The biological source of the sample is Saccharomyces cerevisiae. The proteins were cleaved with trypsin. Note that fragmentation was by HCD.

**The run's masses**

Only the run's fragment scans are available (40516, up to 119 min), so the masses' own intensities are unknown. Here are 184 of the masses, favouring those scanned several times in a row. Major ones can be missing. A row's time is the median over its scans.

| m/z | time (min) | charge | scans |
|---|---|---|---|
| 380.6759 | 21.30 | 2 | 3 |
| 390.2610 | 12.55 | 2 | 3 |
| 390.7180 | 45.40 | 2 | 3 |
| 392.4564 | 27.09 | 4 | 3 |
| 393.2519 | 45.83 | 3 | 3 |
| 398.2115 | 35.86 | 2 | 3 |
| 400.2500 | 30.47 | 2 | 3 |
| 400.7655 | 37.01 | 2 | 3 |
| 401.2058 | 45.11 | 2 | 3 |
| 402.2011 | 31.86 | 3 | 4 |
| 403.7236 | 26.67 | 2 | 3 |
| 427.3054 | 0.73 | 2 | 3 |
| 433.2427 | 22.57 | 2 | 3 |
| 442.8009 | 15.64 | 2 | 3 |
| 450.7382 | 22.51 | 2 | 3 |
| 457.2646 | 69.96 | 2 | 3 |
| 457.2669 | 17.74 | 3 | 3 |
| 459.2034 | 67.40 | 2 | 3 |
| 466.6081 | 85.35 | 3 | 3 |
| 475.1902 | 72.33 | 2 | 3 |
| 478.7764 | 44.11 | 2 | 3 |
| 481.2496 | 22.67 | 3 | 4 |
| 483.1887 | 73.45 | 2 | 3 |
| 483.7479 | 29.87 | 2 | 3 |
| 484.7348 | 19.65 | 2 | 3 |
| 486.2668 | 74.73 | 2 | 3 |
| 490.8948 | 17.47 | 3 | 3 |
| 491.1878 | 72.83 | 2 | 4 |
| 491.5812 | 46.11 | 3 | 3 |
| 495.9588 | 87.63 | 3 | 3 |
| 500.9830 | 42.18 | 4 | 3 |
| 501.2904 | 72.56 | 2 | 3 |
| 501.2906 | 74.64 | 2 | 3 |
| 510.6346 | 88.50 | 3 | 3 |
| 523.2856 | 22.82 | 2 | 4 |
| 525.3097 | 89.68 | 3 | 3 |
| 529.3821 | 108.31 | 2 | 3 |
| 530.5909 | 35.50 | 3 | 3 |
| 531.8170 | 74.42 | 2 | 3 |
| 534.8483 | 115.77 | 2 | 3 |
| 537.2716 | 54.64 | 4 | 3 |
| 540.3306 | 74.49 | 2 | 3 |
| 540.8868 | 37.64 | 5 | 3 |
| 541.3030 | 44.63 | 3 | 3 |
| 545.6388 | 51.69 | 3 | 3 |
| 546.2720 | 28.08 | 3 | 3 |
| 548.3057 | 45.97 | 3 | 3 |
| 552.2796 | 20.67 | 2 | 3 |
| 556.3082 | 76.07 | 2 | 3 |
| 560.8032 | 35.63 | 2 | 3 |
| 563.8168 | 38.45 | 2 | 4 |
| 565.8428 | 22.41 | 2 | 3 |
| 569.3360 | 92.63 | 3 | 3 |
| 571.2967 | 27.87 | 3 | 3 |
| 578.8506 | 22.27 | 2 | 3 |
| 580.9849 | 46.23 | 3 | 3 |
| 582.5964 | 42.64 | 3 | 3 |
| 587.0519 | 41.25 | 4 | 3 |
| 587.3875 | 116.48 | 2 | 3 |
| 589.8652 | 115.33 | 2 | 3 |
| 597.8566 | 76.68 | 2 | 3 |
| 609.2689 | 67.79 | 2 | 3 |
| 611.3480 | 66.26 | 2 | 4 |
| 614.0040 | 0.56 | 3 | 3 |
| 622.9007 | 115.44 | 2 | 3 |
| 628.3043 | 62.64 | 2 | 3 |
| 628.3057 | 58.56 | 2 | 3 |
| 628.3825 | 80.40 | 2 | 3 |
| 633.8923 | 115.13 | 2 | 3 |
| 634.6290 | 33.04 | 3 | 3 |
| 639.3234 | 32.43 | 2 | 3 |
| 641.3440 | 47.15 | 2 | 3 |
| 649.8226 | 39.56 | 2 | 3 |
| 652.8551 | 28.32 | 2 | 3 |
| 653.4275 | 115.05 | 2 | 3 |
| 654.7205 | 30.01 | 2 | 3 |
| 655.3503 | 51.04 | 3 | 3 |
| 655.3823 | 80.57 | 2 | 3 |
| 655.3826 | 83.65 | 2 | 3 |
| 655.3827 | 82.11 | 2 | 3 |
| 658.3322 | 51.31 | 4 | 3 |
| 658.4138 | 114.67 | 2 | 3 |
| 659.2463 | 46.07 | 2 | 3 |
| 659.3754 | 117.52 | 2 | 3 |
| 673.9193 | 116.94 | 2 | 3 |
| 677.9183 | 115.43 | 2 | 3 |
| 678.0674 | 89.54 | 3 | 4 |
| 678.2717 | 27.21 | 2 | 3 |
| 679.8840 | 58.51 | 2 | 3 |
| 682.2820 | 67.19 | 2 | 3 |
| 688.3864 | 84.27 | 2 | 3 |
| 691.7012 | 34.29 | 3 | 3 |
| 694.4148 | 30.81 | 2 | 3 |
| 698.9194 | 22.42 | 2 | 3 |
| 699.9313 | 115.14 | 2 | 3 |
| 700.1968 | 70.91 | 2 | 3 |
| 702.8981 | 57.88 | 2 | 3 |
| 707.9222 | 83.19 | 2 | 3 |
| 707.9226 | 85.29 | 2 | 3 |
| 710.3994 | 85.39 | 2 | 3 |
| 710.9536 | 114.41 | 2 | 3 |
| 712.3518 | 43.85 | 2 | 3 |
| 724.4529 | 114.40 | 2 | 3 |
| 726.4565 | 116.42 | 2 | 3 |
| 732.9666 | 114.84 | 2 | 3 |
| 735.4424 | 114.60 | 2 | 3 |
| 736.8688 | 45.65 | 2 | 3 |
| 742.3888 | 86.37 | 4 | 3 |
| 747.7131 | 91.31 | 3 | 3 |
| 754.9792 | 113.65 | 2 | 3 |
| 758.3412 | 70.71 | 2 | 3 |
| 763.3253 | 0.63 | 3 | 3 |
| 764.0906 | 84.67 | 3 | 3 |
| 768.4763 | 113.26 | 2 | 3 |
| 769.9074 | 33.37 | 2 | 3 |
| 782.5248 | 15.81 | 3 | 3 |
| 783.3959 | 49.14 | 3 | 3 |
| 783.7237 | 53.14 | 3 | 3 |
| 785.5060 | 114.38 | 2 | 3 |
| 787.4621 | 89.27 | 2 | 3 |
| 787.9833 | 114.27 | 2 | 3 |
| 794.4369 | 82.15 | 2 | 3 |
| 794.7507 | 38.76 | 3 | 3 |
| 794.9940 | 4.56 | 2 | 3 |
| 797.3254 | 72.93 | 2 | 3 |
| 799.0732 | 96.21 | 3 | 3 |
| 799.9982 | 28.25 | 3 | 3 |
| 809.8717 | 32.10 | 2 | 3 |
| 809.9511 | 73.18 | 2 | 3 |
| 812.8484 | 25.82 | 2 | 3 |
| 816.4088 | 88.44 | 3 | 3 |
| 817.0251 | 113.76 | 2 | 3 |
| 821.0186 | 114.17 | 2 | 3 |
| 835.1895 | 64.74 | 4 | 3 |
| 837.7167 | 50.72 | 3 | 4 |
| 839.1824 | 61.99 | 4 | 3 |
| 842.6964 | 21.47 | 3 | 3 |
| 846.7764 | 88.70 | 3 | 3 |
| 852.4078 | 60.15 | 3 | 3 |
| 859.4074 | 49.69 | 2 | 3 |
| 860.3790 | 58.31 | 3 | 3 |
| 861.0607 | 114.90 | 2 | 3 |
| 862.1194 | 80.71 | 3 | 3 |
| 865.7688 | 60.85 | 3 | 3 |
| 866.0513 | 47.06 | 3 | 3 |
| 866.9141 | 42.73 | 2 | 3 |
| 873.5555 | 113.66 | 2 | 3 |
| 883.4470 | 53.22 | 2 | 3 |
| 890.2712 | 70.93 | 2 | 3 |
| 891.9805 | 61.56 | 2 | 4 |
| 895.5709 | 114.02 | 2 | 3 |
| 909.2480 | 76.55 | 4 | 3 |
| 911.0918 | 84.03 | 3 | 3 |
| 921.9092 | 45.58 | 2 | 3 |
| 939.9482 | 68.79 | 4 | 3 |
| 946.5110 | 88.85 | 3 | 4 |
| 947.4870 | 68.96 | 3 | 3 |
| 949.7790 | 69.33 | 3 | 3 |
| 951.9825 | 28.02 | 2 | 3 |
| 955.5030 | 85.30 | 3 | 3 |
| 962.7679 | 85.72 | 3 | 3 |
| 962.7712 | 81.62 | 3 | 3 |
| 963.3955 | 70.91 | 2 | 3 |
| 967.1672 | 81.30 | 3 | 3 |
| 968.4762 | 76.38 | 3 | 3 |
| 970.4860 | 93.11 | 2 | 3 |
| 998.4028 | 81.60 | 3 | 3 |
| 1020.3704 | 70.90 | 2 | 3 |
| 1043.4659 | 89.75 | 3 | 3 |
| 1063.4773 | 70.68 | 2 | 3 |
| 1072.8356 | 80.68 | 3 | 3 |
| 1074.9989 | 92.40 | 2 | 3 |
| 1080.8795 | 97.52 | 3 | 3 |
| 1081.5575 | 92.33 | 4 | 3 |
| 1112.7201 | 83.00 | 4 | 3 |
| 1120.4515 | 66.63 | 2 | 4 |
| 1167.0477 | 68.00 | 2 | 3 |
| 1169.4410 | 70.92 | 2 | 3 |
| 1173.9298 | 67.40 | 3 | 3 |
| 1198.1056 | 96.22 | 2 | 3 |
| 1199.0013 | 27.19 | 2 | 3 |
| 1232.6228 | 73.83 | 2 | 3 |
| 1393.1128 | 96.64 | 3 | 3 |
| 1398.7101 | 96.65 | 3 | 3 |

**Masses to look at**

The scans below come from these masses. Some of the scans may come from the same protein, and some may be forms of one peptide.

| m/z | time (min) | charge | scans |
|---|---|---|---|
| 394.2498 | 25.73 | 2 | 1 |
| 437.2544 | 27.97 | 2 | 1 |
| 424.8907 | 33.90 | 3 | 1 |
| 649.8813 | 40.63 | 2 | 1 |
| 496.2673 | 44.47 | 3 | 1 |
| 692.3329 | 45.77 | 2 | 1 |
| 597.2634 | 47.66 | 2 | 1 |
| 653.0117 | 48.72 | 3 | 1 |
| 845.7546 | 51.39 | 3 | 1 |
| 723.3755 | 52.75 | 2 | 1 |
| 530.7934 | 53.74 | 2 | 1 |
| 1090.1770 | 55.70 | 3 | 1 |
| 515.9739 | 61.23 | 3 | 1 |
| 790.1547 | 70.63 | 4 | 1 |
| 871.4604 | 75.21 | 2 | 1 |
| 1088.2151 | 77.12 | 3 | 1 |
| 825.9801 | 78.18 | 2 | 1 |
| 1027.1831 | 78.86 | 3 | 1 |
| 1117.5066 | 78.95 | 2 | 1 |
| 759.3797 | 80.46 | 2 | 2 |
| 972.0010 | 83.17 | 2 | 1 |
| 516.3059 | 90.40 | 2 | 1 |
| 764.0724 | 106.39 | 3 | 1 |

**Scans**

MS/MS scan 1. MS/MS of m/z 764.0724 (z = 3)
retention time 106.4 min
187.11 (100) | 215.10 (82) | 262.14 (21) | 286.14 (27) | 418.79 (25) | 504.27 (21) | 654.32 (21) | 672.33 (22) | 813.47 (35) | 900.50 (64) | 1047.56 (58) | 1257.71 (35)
Fragment ions:
m/z 187.11: a2
m/z 215.10: b2
m/z 262.14: y2
m/z 286.14: b3
m/z 504.27: y4
m/z 654.32: b6-H2O
m/z 672.33: b6
m/z 813.47: y7
m/z 900.50: y8
m/z 1047.56: y9
m/z 1257.71: y11
Candidate sequences:
1. DVASWIVDFPLFSPVIIEDK	probable, 90%
From: Aspartate--tRNA ligase, mitochondrial (MSD1, P15179)

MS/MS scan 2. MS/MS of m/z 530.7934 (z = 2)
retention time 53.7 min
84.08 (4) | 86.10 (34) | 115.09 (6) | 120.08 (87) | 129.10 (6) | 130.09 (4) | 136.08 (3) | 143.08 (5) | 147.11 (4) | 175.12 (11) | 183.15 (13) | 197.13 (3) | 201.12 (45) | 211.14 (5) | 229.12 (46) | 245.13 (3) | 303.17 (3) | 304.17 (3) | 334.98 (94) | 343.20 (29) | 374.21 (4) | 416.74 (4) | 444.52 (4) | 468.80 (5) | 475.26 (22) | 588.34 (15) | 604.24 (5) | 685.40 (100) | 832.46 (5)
Fragment ions:
m/z 86.10: imm L/I
m/z 120.08: imm F
m/z 175.12: y1
m/z 183.15: internal PI-CO
m/z 201.12: a2
m/z 211.14: internal PI
m/z 229.12: b2
m/z 245.13: internal FP
m/z 303.17: y2
m/z 343.20: y6++
m/z 374.21: y3
m/z 416.74: y7++
m/z 475.26: y4
m/z 588.34: y5
m/z 685.40: y6
m/z 832.46: y7
Candidate sequences:
1. DLFPITAQR	confident, 99%
From: Serine/threonine-protein kinase BUR1 (SGV1, P23293)

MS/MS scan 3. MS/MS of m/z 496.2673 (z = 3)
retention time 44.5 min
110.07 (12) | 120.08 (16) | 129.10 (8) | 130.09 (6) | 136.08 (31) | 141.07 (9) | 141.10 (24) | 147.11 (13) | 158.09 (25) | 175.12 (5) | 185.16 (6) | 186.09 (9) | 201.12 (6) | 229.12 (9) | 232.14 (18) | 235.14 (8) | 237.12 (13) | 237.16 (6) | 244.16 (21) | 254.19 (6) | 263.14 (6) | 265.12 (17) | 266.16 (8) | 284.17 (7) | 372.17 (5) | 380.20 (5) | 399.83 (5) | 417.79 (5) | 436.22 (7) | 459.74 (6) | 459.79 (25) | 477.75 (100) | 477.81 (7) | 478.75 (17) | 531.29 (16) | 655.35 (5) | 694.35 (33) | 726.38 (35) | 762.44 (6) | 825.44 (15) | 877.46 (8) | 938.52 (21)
Fragment ions:
m/z 110.07: imm H
m/z 129.10: y1-H2O
m/z 130.09: y1-NH3
m/z 136.08: imm Y
m/z 147.11: y1
m/z 158.09: a2
m/z 186.09: b2
m/z 266.16: y2-H2O
m/z 284.17: y2
m/z 372.17: internal EEL
m/z 655.35: y5
m/z 726.38: y6
m/z 825.44: y7
m/z 938.52: y8
Candidate sequences:
1. NATYVLVAEELHK	confident, 99%
From: Lipid droplet organization protein LDO45 (LDO45, P40218)

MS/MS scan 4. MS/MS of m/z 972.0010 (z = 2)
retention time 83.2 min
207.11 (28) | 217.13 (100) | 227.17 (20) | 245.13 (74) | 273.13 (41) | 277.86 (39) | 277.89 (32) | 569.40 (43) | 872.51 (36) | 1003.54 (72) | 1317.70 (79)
Fragment ions:
m/z 207.11: a2
m/z 217.13: internal FP-CO
m/z 227.17: internal LL
m/z 245.13: internal FP
m/z 569.40: y5
m/z 872.51: y8
m/z 1003.54: y9
m/z 1317.70: y12
Candidate sequences:
1. SFPFFSNLMSSEPVLLK	probable, 90%
From: Nucleoporin NUP170 (NUP170, P38181)

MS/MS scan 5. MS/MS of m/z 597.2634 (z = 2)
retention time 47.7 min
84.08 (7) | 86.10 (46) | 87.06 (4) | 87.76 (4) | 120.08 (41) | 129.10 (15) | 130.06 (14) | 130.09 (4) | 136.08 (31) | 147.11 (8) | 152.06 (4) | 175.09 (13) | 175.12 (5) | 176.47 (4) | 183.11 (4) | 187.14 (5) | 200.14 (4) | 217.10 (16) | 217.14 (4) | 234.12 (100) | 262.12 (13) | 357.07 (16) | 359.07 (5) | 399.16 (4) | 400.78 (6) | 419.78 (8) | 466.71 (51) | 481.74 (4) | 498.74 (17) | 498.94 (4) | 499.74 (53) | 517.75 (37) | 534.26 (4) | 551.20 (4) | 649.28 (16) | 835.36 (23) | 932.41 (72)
Fragment ions:
m/z 84.08: imm K-NH3
m/z 87.06: a1
m/z 120.08: imm F
m/z 129.10: y1-H2O
m/z 130.09: y1-NH3
m/z 147.11: y1
m/z 234.12: a2
m/z 262.12: b2
m/z 399.16: internal PWD
m/z 466.71: y8++
m/z 534.26: y5
m/z 649.28: y6
m/z 835.36: y7
Candidate sequences:
1. NFPWDNTGDK	confident, 99%
From: Probable alpha-1,6-mannosyltransferase MNN11 (MNN11, P46985)

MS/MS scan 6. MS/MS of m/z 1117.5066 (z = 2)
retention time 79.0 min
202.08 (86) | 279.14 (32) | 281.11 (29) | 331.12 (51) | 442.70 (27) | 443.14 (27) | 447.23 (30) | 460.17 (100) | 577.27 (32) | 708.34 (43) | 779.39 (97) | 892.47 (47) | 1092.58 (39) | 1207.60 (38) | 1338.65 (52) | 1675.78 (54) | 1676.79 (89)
Fragment ions:
m/z 202.08: b2
m/z 331.12: b3
m/z 443.14: b4-NH3
m/z 447.23: y3
m/z 460.17: b4
m/z 577.27: y4-NH3
m/z 708.34: y5
m/z 779.39: y6
m/z 892.47: y7
m/z 1092.58: y9
m/z 1207.60: y10
m/z 1338.65: y11
m/z 1675.78: y14
Candidate sequences:
1. SNEEVSSYMDTVIANFNWK	confident, 99%
From: Uncharacterized protein YIL161W (YIL161W, P40449)

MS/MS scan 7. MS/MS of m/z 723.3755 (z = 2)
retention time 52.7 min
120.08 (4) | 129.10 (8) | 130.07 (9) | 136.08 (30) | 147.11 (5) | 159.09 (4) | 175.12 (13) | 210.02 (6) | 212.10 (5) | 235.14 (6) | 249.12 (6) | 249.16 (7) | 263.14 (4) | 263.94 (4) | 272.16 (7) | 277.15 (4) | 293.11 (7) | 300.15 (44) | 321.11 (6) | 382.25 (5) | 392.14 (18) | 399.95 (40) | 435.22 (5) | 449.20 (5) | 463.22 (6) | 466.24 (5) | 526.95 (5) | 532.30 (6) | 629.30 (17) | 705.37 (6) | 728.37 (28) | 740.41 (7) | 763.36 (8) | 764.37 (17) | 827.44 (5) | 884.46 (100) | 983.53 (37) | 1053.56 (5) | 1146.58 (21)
Fragment ions:
m/z 136.08: imm Y
m/z 175.12: y1
m/z 235.14: internal YV-CO
m/z 249.16: internal IY-CO
m/z 263.14: internal YV
m/z 272.16: a3
m/z 277.15: internal IY
m/z 300.15: b3
m/z 435.22: a4
m/z 463.22: b4
m/z 466.24: y3
m/z 629.30: y4
m/z 728.37: y5
m/z 827.44: y6
m/z 884.46: y7
m/z 983.53: y8
m/z 1146.58: y9
Candidate sequences:
1. ADIYVGVVYYQR	confident, 99%
From: DNA-directed RNA polymerase I subunit RPA135 (RPA135, P22138)

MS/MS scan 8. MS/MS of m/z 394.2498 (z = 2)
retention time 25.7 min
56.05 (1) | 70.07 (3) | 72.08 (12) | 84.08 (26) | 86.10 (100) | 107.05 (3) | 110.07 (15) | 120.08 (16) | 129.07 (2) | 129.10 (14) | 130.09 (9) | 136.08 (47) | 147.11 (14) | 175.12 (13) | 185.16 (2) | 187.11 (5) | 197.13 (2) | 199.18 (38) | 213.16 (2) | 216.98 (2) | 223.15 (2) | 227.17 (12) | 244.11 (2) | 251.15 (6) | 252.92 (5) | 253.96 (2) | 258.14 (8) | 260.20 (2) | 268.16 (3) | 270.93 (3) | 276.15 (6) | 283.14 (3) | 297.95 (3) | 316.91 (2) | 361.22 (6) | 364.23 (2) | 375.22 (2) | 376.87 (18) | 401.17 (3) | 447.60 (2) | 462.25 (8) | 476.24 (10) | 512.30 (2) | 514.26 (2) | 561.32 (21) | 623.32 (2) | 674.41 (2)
Fragment ions:
m/z 72.08: imm V
m/z 84.08: imm K-NH3
m/z 86.10: imm L/I
m/z 129.10: y1-H2O
m/z 130.09: y1-NH3
m/z 147.11: y1
m/z 185.16: internal IV-CO
m/z 187.11: internal VS
m/z 199.18: a2
m/z 213.16: internal IV
m/z 227.17: b2
m/z 258.14: y2-H2O
m/z 276.15: y2
m/z 375.22: y3
m/z 462.25: y4
m/z 561.32: y5
m/z 674.41: y6
Candidate sequences:
1. IIVSVEK	confident, 99%
From: Serine/threonine-protein kinase BUR1 (SGV1, P23293)

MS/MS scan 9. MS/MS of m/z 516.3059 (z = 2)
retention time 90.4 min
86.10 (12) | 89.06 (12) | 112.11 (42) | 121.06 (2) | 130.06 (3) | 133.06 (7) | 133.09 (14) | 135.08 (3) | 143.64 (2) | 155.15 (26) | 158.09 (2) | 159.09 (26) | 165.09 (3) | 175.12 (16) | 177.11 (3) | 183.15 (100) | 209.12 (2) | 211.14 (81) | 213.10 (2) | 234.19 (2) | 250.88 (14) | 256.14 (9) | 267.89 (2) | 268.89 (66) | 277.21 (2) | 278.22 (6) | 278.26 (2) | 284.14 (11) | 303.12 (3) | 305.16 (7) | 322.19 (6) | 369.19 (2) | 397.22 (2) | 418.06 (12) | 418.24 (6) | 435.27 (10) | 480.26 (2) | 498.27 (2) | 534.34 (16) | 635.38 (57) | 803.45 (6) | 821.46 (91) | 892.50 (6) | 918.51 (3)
Fragment ions: no assignments
Candidate sequences: no peptide assigned

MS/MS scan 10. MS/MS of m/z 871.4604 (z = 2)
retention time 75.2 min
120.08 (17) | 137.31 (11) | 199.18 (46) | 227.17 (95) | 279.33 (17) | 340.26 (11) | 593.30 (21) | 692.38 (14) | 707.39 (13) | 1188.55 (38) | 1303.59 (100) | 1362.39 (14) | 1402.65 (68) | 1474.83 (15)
Fragment ions:
m/z 199.18: a2
m/z 227.17: b2
m/z 340.26: b3
m/z 1402.65: y12
Candidate sequences:
1. LILKPEENALTDEEK	possible, 60%
From: Probable alpha-1,6-mannosyltransferase MNN11 (MNN11, P46985), if the peptide is right

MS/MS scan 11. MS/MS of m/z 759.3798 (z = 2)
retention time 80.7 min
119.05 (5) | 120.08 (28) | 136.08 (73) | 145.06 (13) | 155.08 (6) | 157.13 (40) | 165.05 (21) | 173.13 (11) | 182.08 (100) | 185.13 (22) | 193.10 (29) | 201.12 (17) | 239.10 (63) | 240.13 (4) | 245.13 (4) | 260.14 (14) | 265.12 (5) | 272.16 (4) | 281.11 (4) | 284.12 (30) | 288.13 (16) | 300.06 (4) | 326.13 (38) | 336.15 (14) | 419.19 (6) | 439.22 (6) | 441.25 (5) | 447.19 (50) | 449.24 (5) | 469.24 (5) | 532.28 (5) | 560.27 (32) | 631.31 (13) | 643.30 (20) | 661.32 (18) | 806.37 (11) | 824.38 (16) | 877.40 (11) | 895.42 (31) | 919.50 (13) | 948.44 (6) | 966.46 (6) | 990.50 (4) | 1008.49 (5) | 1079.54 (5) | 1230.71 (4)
Fragment ions:
m/z 136.08: imm Y
m/z 145.06: internal SG
m/z 155.08: internal PG
m/z 157.13: a2
m/z 173.13: internal LS-CO
m/z 182.08: y1
m/z 185.13: b2
m/z 201.12: internal LS
m/z 239.10: y2
m/z 265.12: internal TY
m/z 272.16: internal ALS
m/z 284.12: internal PGE
m/z 326.13: y3
m/z 336.15: internal TYA
m/z 439.22: y4
m/z 447.19: internal PGEY
m/z 449.24: internal ITYA
m/z 631.31: b6
m/z 661.32: internal PGEYIT
m/z 990.50: b9-H2O
m/z 1008.49: b9
m/z 1079.54: b10
Candidate sequences:
1. AIPGEYITYALSGY	confident, 99%
From: Small ribosomal subunit protein eS21B (RPS21B, Q3E754)

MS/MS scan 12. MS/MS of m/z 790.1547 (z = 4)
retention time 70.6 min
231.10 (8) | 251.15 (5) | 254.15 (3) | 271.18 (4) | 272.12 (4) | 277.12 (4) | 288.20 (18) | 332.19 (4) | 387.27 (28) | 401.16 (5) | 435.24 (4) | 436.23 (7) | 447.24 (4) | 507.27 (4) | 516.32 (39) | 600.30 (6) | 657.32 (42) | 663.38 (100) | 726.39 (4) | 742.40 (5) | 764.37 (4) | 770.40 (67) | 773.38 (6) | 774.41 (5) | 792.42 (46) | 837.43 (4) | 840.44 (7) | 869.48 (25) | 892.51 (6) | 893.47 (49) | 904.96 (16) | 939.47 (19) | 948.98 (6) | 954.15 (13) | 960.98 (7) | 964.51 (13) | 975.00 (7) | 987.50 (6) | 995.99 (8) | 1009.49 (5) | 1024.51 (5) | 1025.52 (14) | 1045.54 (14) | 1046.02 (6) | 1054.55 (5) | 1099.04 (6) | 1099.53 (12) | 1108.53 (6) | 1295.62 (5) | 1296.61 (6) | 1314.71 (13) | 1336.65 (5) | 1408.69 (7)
Fragment ions: no assignments
Candidate sequences: unknown

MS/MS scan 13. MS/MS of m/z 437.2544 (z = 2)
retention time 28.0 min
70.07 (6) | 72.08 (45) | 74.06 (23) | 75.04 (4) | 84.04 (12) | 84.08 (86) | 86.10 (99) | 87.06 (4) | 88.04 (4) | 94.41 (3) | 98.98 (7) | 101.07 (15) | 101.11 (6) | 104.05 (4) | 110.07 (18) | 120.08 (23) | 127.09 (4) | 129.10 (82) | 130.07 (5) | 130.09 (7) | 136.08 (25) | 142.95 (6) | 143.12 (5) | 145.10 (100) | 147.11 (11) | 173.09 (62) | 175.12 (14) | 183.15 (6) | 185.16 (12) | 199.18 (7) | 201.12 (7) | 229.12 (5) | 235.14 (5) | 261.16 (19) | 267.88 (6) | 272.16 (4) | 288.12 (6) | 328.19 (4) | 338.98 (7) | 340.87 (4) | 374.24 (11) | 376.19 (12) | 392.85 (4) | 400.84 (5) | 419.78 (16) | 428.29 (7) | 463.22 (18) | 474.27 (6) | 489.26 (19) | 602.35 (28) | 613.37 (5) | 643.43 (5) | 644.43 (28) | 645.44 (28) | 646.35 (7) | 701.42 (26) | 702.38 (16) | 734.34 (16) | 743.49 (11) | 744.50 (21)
Fragment ions:
m/z 72.08: imm V
m/z 74.06: a1
m/z 84.08: imm K-NH3
m/z 86.10: imm L/I
m/z 87.06: imm N
m/z 88.04: imm D
m/z 101.11: imm K
m/z 129.10: y1-H2O
m/z 130.09: y1-NH3
m/z 145.10: a2
m/z 147.11: y1
m/z 173.09: b2
m/z 201.12: internal ID-CO
m/z 229.12: internal ID
m/z 261.16: y2
m/z 272.16: b3
m/z 328.19: internal VID
m/z 374.24: y3
m/z 489.26: y4
m/z 602.35: y5
m/z 701.42: y6
Candidate sequences:
1. TAVIDINK	confident, 99%
From: Transcriptional regulatory protein TOD6 (TOD6, P34219)

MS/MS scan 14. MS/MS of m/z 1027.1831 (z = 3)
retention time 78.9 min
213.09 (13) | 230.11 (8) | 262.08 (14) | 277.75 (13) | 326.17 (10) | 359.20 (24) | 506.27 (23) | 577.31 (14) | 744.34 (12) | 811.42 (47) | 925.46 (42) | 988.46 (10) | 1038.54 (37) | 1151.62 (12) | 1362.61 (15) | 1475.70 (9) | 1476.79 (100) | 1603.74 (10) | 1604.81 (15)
Fragment ions:
m/z 213.09: internal PD
m/z 326.17: internal PDI
m/z 359.20: y3
m/z 506.27: y4
m/z 577.31: y5
m/z 744.34: b6
m/z 811.42: y7
m/z 925.46: y8
m/z 988.46: b8
m/z 1038.54: y9
m/z 1151.62: y10
m/z 1362.61: b12
m/z 1475.70: b13
m/z 1476.79: y13
m/z 1603.74: b14
Candidate sequences:
1. WPTIDMPFSETGIQPDIIINPHAFPSR	probable, 90%
From: DNA-directed RNA polymerase I subunit RPA135 (RPA135, P22138)

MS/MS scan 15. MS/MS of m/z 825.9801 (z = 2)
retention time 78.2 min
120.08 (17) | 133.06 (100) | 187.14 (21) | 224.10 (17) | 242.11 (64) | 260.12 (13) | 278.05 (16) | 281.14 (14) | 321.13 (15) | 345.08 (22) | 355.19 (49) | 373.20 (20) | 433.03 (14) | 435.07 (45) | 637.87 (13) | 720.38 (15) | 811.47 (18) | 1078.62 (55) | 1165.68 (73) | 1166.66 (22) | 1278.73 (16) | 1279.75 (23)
Fragment ions:
m/z 120.08: imm F
m/z 242.11: b3-H2O
m/z 260.12: b3
m/z 355.19: b4-H2O
m/z 373.20: b4
m/z 811.47: y7
m/z 1078.62: y10
m/z 1278.73: y12
Candidate sequences:
1. ASTIISPGIFFSAVIK	probable, 90%
From: Nucleoporin NUP170 (NUP170, P38181)

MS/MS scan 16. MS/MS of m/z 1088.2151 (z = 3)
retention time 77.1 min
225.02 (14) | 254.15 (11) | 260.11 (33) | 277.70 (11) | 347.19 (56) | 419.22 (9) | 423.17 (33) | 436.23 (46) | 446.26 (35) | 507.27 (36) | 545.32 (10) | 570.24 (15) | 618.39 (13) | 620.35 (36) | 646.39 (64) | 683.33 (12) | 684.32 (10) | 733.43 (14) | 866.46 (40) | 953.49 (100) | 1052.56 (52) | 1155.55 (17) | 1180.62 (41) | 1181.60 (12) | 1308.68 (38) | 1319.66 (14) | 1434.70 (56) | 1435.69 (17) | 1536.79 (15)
Fragment ions:
m/z 260.11: b2
m/z 347.19: y3
m/z 423.17: b3
m/z 446.26: y4
m/z 545.32: y5
m/z 570.24: b4
m/z 683.33: b5
m/z 866.46: y8
m/z 953.49: y9
m/z 1052.56: y10
m/z 1155.55: b10
m/z 1180.62: y11
m/z 1308.68: y12
m/z 1536.79: y14
Candidate sequences:
1. MQYFLSTGNLVSQSGLDLQQVSGYTVVAEK	confident, 99%
From: DNA-directed RNA polymerase I subunit RPA135 (RPA135, P22138)

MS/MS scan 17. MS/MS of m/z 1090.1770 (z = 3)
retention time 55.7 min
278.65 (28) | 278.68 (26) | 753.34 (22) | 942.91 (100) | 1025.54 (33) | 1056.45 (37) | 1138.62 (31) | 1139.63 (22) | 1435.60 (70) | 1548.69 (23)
Fragment ions:
m/z 753.34: y7
m/z 1025.54: b9
m/z 1056.45: y10
m/z 1138.62: b10
m/z 1435.60: y13
m/z 1548.69: y14
Candidate sequences:
1. NRPLSEISQISNDTYISEYSTDGNNSSFK selected as M+2	possible, 60%
From: Putative serine/threonine-protein kinase YPL150W (YPL150W, Q12152), if the peptide is right

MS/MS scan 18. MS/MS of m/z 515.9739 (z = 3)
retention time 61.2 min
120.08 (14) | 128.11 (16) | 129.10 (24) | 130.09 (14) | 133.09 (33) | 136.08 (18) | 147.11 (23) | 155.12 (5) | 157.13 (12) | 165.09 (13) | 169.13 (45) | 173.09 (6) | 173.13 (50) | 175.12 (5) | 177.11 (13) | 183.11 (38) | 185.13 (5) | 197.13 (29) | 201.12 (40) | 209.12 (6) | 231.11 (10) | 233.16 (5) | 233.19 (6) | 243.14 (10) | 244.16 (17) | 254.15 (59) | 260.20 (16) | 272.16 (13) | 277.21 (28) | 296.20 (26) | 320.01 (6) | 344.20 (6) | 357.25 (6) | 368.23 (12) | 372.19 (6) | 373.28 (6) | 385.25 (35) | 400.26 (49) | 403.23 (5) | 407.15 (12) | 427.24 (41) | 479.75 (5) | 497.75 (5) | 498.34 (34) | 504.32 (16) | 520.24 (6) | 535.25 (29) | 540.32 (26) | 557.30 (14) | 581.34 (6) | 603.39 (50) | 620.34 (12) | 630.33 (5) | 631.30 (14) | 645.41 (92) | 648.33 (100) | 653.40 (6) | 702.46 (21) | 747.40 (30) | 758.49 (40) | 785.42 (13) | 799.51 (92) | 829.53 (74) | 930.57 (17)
Fragment ions:
m/z 129.10: y1-H2O
m/z 130.09: y1-NH3
m/z 136.08: imm Y
m/z 147.11: y1
m/z 243.14: b2
m/z 260.20: y2
m/z 296.20: internal VPV
m/z 344.20: internal VMI
m/z 372.19: b3
m/z 373.28: y3
m/z 400.26: y7++
m/z 407.15: internal NEY
m/z 427.24: internal PVVM
m/z 504.32: y4
m/z 520.24: internal NEYL
m/z 535.25: b4
m/z 540.32: internal PVVMI
m/z 603.39: y5
m/z 620.34: a5
m/z 630.33: b5-H2O
m/z 631.30: b5-NH3
m/z 648.33: b5
m/z 653.40: internal PVVMIL
m/z 702.46: y6
m/z 747.40: b6
m/z 799.51: y7
Candidate sequences:
1. KNEYLVPVVMILK	confident, 99%
From: DNA-directed RNA polymerase I subunit RPA135 (RPA135, P22138)

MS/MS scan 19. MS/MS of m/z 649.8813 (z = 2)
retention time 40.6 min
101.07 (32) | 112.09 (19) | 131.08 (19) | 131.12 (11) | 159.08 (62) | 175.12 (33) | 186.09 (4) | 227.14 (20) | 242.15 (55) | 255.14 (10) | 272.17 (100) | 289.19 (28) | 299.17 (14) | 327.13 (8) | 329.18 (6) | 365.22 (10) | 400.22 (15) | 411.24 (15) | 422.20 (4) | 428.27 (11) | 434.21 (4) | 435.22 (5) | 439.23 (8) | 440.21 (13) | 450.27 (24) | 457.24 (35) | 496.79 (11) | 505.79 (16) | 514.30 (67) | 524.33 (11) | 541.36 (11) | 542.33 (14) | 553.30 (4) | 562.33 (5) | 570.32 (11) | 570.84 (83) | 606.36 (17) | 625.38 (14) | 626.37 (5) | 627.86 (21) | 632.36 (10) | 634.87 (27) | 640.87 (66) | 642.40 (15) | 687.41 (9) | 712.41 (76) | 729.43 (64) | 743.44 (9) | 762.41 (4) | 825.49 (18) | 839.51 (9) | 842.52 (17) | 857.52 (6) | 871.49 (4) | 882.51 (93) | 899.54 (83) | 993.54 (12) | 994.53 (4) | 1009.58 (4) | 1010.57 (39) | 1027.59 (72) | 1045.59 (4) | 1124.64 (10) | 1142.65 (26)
Fragment ions:
m/z 101.07: a1
m/z 112.09: imm R-NH3
m/z 242.15: b2
m/z 329.18: b3
m/z 365.22: y6++
m/z 400.22: internal SQIA
m/z 439.23: b4-H2O
m/z 440.21: b4-NH3
m/z 457.24: b4
m/z 542.33: a5
m/z 553.30: b5-NH3
m/z 570.32: b5
m/z 640.87: prec-H2O++
m/z 712.41: y6-NH3
m/z 729.43: y6
m/z 825.49: y7-NH3
m/z 842.52: y7
Candidate sequences:
1. QLSQIALQRNK	confident, 99%
From: Transcriptional regulatory protein RXT2 (RXT2, P38255)

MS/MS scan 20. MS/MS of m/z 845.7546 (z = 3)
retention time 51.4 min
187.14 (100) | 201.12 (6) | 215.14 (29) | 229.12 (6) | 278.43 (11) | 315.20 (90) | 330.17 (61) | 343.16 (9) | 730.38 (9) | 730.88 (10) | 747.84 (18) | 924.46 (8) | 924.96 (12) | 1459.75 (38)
Fragment ions:
m/z 187.14: a2
m/z 201.12: y2-NH3
m/z 215.14: b2
m/z 229.12: internal ID
m/z 315.20: y3
m/z 330.17: b3
m/z 343.16: internal DLN
m/z 730.38: y13++
m/z 730.88: y13++ iso1
m/z 924.46: y17++
m/z 924.96: y17++ iso1
m/z 1459.75: y13
Candidate sequences:
1. TIDLNMGTETPLTENHENPIPAK	possible, 60%
From: Lipid droplet organization protein LDO45 (LDO45, P40218), if the peptide is right

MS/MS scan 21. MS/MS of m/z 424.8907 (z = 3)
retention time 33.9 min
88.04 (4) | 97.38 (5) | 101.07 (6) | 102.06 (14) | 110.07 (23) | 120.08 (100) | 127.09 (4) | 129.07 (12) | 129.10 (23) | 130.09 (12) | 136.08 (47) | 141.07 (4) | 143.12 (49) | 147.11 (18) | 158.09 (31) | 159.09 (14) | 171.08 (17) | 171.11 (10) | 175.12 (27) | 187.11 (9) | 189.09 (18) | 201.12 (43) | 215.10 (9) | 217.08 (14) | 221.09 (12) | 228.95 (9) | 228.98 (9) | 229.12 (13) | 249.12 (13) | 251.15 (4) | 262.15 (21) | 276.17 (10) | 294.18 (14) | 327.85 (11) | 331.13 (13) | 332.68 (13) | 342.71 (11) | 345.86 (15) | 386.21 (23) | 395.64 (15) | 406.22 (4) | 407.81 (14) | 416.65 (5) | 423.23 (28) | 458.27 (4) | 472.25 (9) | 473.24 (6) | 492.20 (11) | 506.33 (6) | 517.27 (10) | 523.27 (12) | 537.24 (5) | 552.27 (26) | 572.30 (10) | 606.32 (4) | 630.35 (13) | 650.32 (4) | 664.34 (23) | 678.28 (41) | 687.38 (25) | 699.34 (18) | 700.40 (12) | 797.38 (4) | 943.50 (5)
Fragment ions:
m/z 88.04: imm D
m/z 101.07: imm Q
m/z 110.07: imm H
m/z 120.08: imm F
m/z 129.10: y1-H2O
m/z 130.09: y1-NH3
m/z 147.11: y1
m/z 189.09: a2
m/z 217.08: b2
m/z 294.18: y2
m/z 406.22: y7-NH3++
m/z 472.25: y8++
m/z 506.33: y4
m/z 700.40: y6
m/z 943.50: y8
Candidate sequences:
1. TDIDQGHVIFK	confident, 99%
From: Serine/threonine-protein kinase BUR1 (SGV1, P23293)

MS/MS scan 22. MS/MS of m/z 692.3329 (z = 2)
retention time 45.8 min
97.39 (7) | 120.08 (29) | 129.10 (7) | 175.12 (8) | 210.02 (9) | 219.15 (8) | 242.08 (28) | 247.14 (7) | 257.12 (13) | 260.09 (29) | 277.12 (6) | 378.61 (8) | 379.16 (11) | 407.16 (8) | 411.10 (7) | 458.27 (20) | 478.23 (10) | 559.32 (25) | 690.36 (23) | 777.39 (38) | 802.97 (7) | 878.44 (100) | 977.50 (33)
Fragment ions:
m/z 120.08: imm F
m/z 175.12: y1
m/z 219.15: internal FV-CO
m/z 242.08: b3-H2O
m/z 247.14: internal FV
m/z 260.09: b3
m/z 379.16: a4
m/z 407.16: b4
m/z 458.27: y4
m/z 559.32: y5
m/z 690.36: y6
m/z 777.39: y7
m/z 878.44: y8
m/z 977.50: y9
Candidate sequences:
1. GSDFVTSMTPVSR	confident, 99%
From: Putative serine/threonine-protein kinase YPL150W (YPL150W, Q12152)

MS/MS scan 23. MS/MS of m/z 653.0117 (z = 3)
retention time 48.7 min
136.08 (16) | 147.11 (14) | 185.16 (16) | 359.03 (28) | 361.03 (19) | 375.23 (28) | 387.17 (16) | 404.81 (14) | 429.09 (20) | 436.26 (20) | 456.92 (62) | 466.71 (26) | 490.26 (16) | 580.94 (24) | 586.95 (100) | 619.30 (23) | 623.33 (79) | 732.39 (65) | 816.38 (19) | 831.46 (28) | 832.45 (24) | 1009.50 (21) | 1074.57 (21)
Fragment ions:
m/z 136.08: imm Y
m/z 147.11: y1
m/z 619.30: y5
m/z 623.33: b5
m/z 732.39: y6
m/z 831.46: y7
m/z 1009.50: b9-H2O
m/z 1074.57: y10
Candidate sequences:
1. HPFLQPYGSVVLDQTQK	probable, 90%
From: Putative serine/threonine-protein kinase YPL150W (YPL150W, Q12152)

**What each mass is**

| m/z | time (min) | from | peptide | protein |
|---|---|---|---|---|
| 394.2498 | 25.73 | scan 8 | IIVSVEK | SGV1 |
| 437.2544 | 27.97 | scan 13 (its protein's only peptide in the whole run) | TAVIDINK | TOD6 (rests on one peptide) |
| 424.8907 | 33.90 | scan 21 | TDIDQGHVIFK | SGV1 |
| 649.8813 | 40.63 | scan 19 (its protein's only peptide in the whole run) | QLSQIALQRNK | RXT2 (rests on one peptide) |
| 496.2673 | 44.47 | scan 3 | NATYVLVAEELHK | LDO45 |
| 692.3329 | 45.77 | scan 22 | GSDFVTSMTPVSR | YPL150W |
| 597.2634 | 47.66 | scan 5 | NFPWDNTGDK | MNN11 |
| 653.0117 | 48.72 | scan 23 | HPFLQPYGSVVLDQTQK | YPL150W |
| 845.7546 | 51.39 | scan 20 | TIDLNMGTETPLTENHENPIPAK (uncertain) | LDO45, if the peptide is right |
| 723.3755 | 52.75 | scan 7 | ADIYVGVVYYQR | RPA135 |
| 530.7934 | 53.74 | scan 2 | DLFPITAQR | SGV1 |
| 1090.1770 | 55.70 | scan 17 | NRPLSEISQISNDTYISEYSTDGNNSSFK selected as M+2 (uncertain) | YPL150W, if the peptide is right |
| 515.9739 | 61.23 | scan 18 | KNEYLVPVVMILK | RPA135 |
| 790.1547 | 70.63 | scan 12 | not assigned | - |
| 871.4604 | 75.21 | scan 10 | LILKPEENALTDEEK (uncertain) | MNN11, if the peptide is right |
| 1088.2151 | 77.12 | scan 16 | MQYFLSTGNLVSQSGLDLQQVSGYTVVAEK | RPA135 |
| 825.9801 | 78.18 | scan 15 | ASTIISPGIFFSAVIK | NUP170 |
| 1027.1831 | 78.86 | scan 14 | WPTIDMPFSETGIQPDIIINPHAFPSR | RPA135 |
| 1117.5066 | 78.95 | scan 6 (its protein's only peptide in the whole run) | SNEEVSSYMDTVIANFNWK | YIL161W (rests on one peptide) |
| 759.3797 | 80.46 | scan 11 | AIPGEYITYALSGY | RPS21B |
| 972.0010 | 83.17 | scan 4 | SFPFFSNLMSSEPVLLK | NUP170 |
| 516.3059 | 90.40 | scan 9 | not assigned | - |
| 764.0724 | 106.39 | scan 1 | DVASWIVDFPLFSPVIIEDK | MSD1 |

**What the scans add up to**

- Scans 2, 8 and 21: 3 peptides of Serine/threonine-protein kinase BUR1 (SGV1, P23293). These scans cover residues 91-106 and 287-297 of its 657 residues.
- Scans 4 and 15: 2 peptides of Nucleoporin NUP170 (NUP170, P38181). These scans cover residues 492-508 and 522-537 of its 1502 residues.
- Scans 7, 14, 16 and 18: 4 peptides of DNA-directed RNA polymerase I subunit RPA135 (RPA135, P22138). These scans cover residues 266-278, 461-490, 931-957 and 1024-1035 of its 1203 residues.
- Scans 22 and 23: 2 peptides of Putative serine/threonine-protein kinase YPL150W (YPL150W, Q12152). These scans cover residues 284-300 and 414-426 of its 901 residues. Scan 17 may belong here too.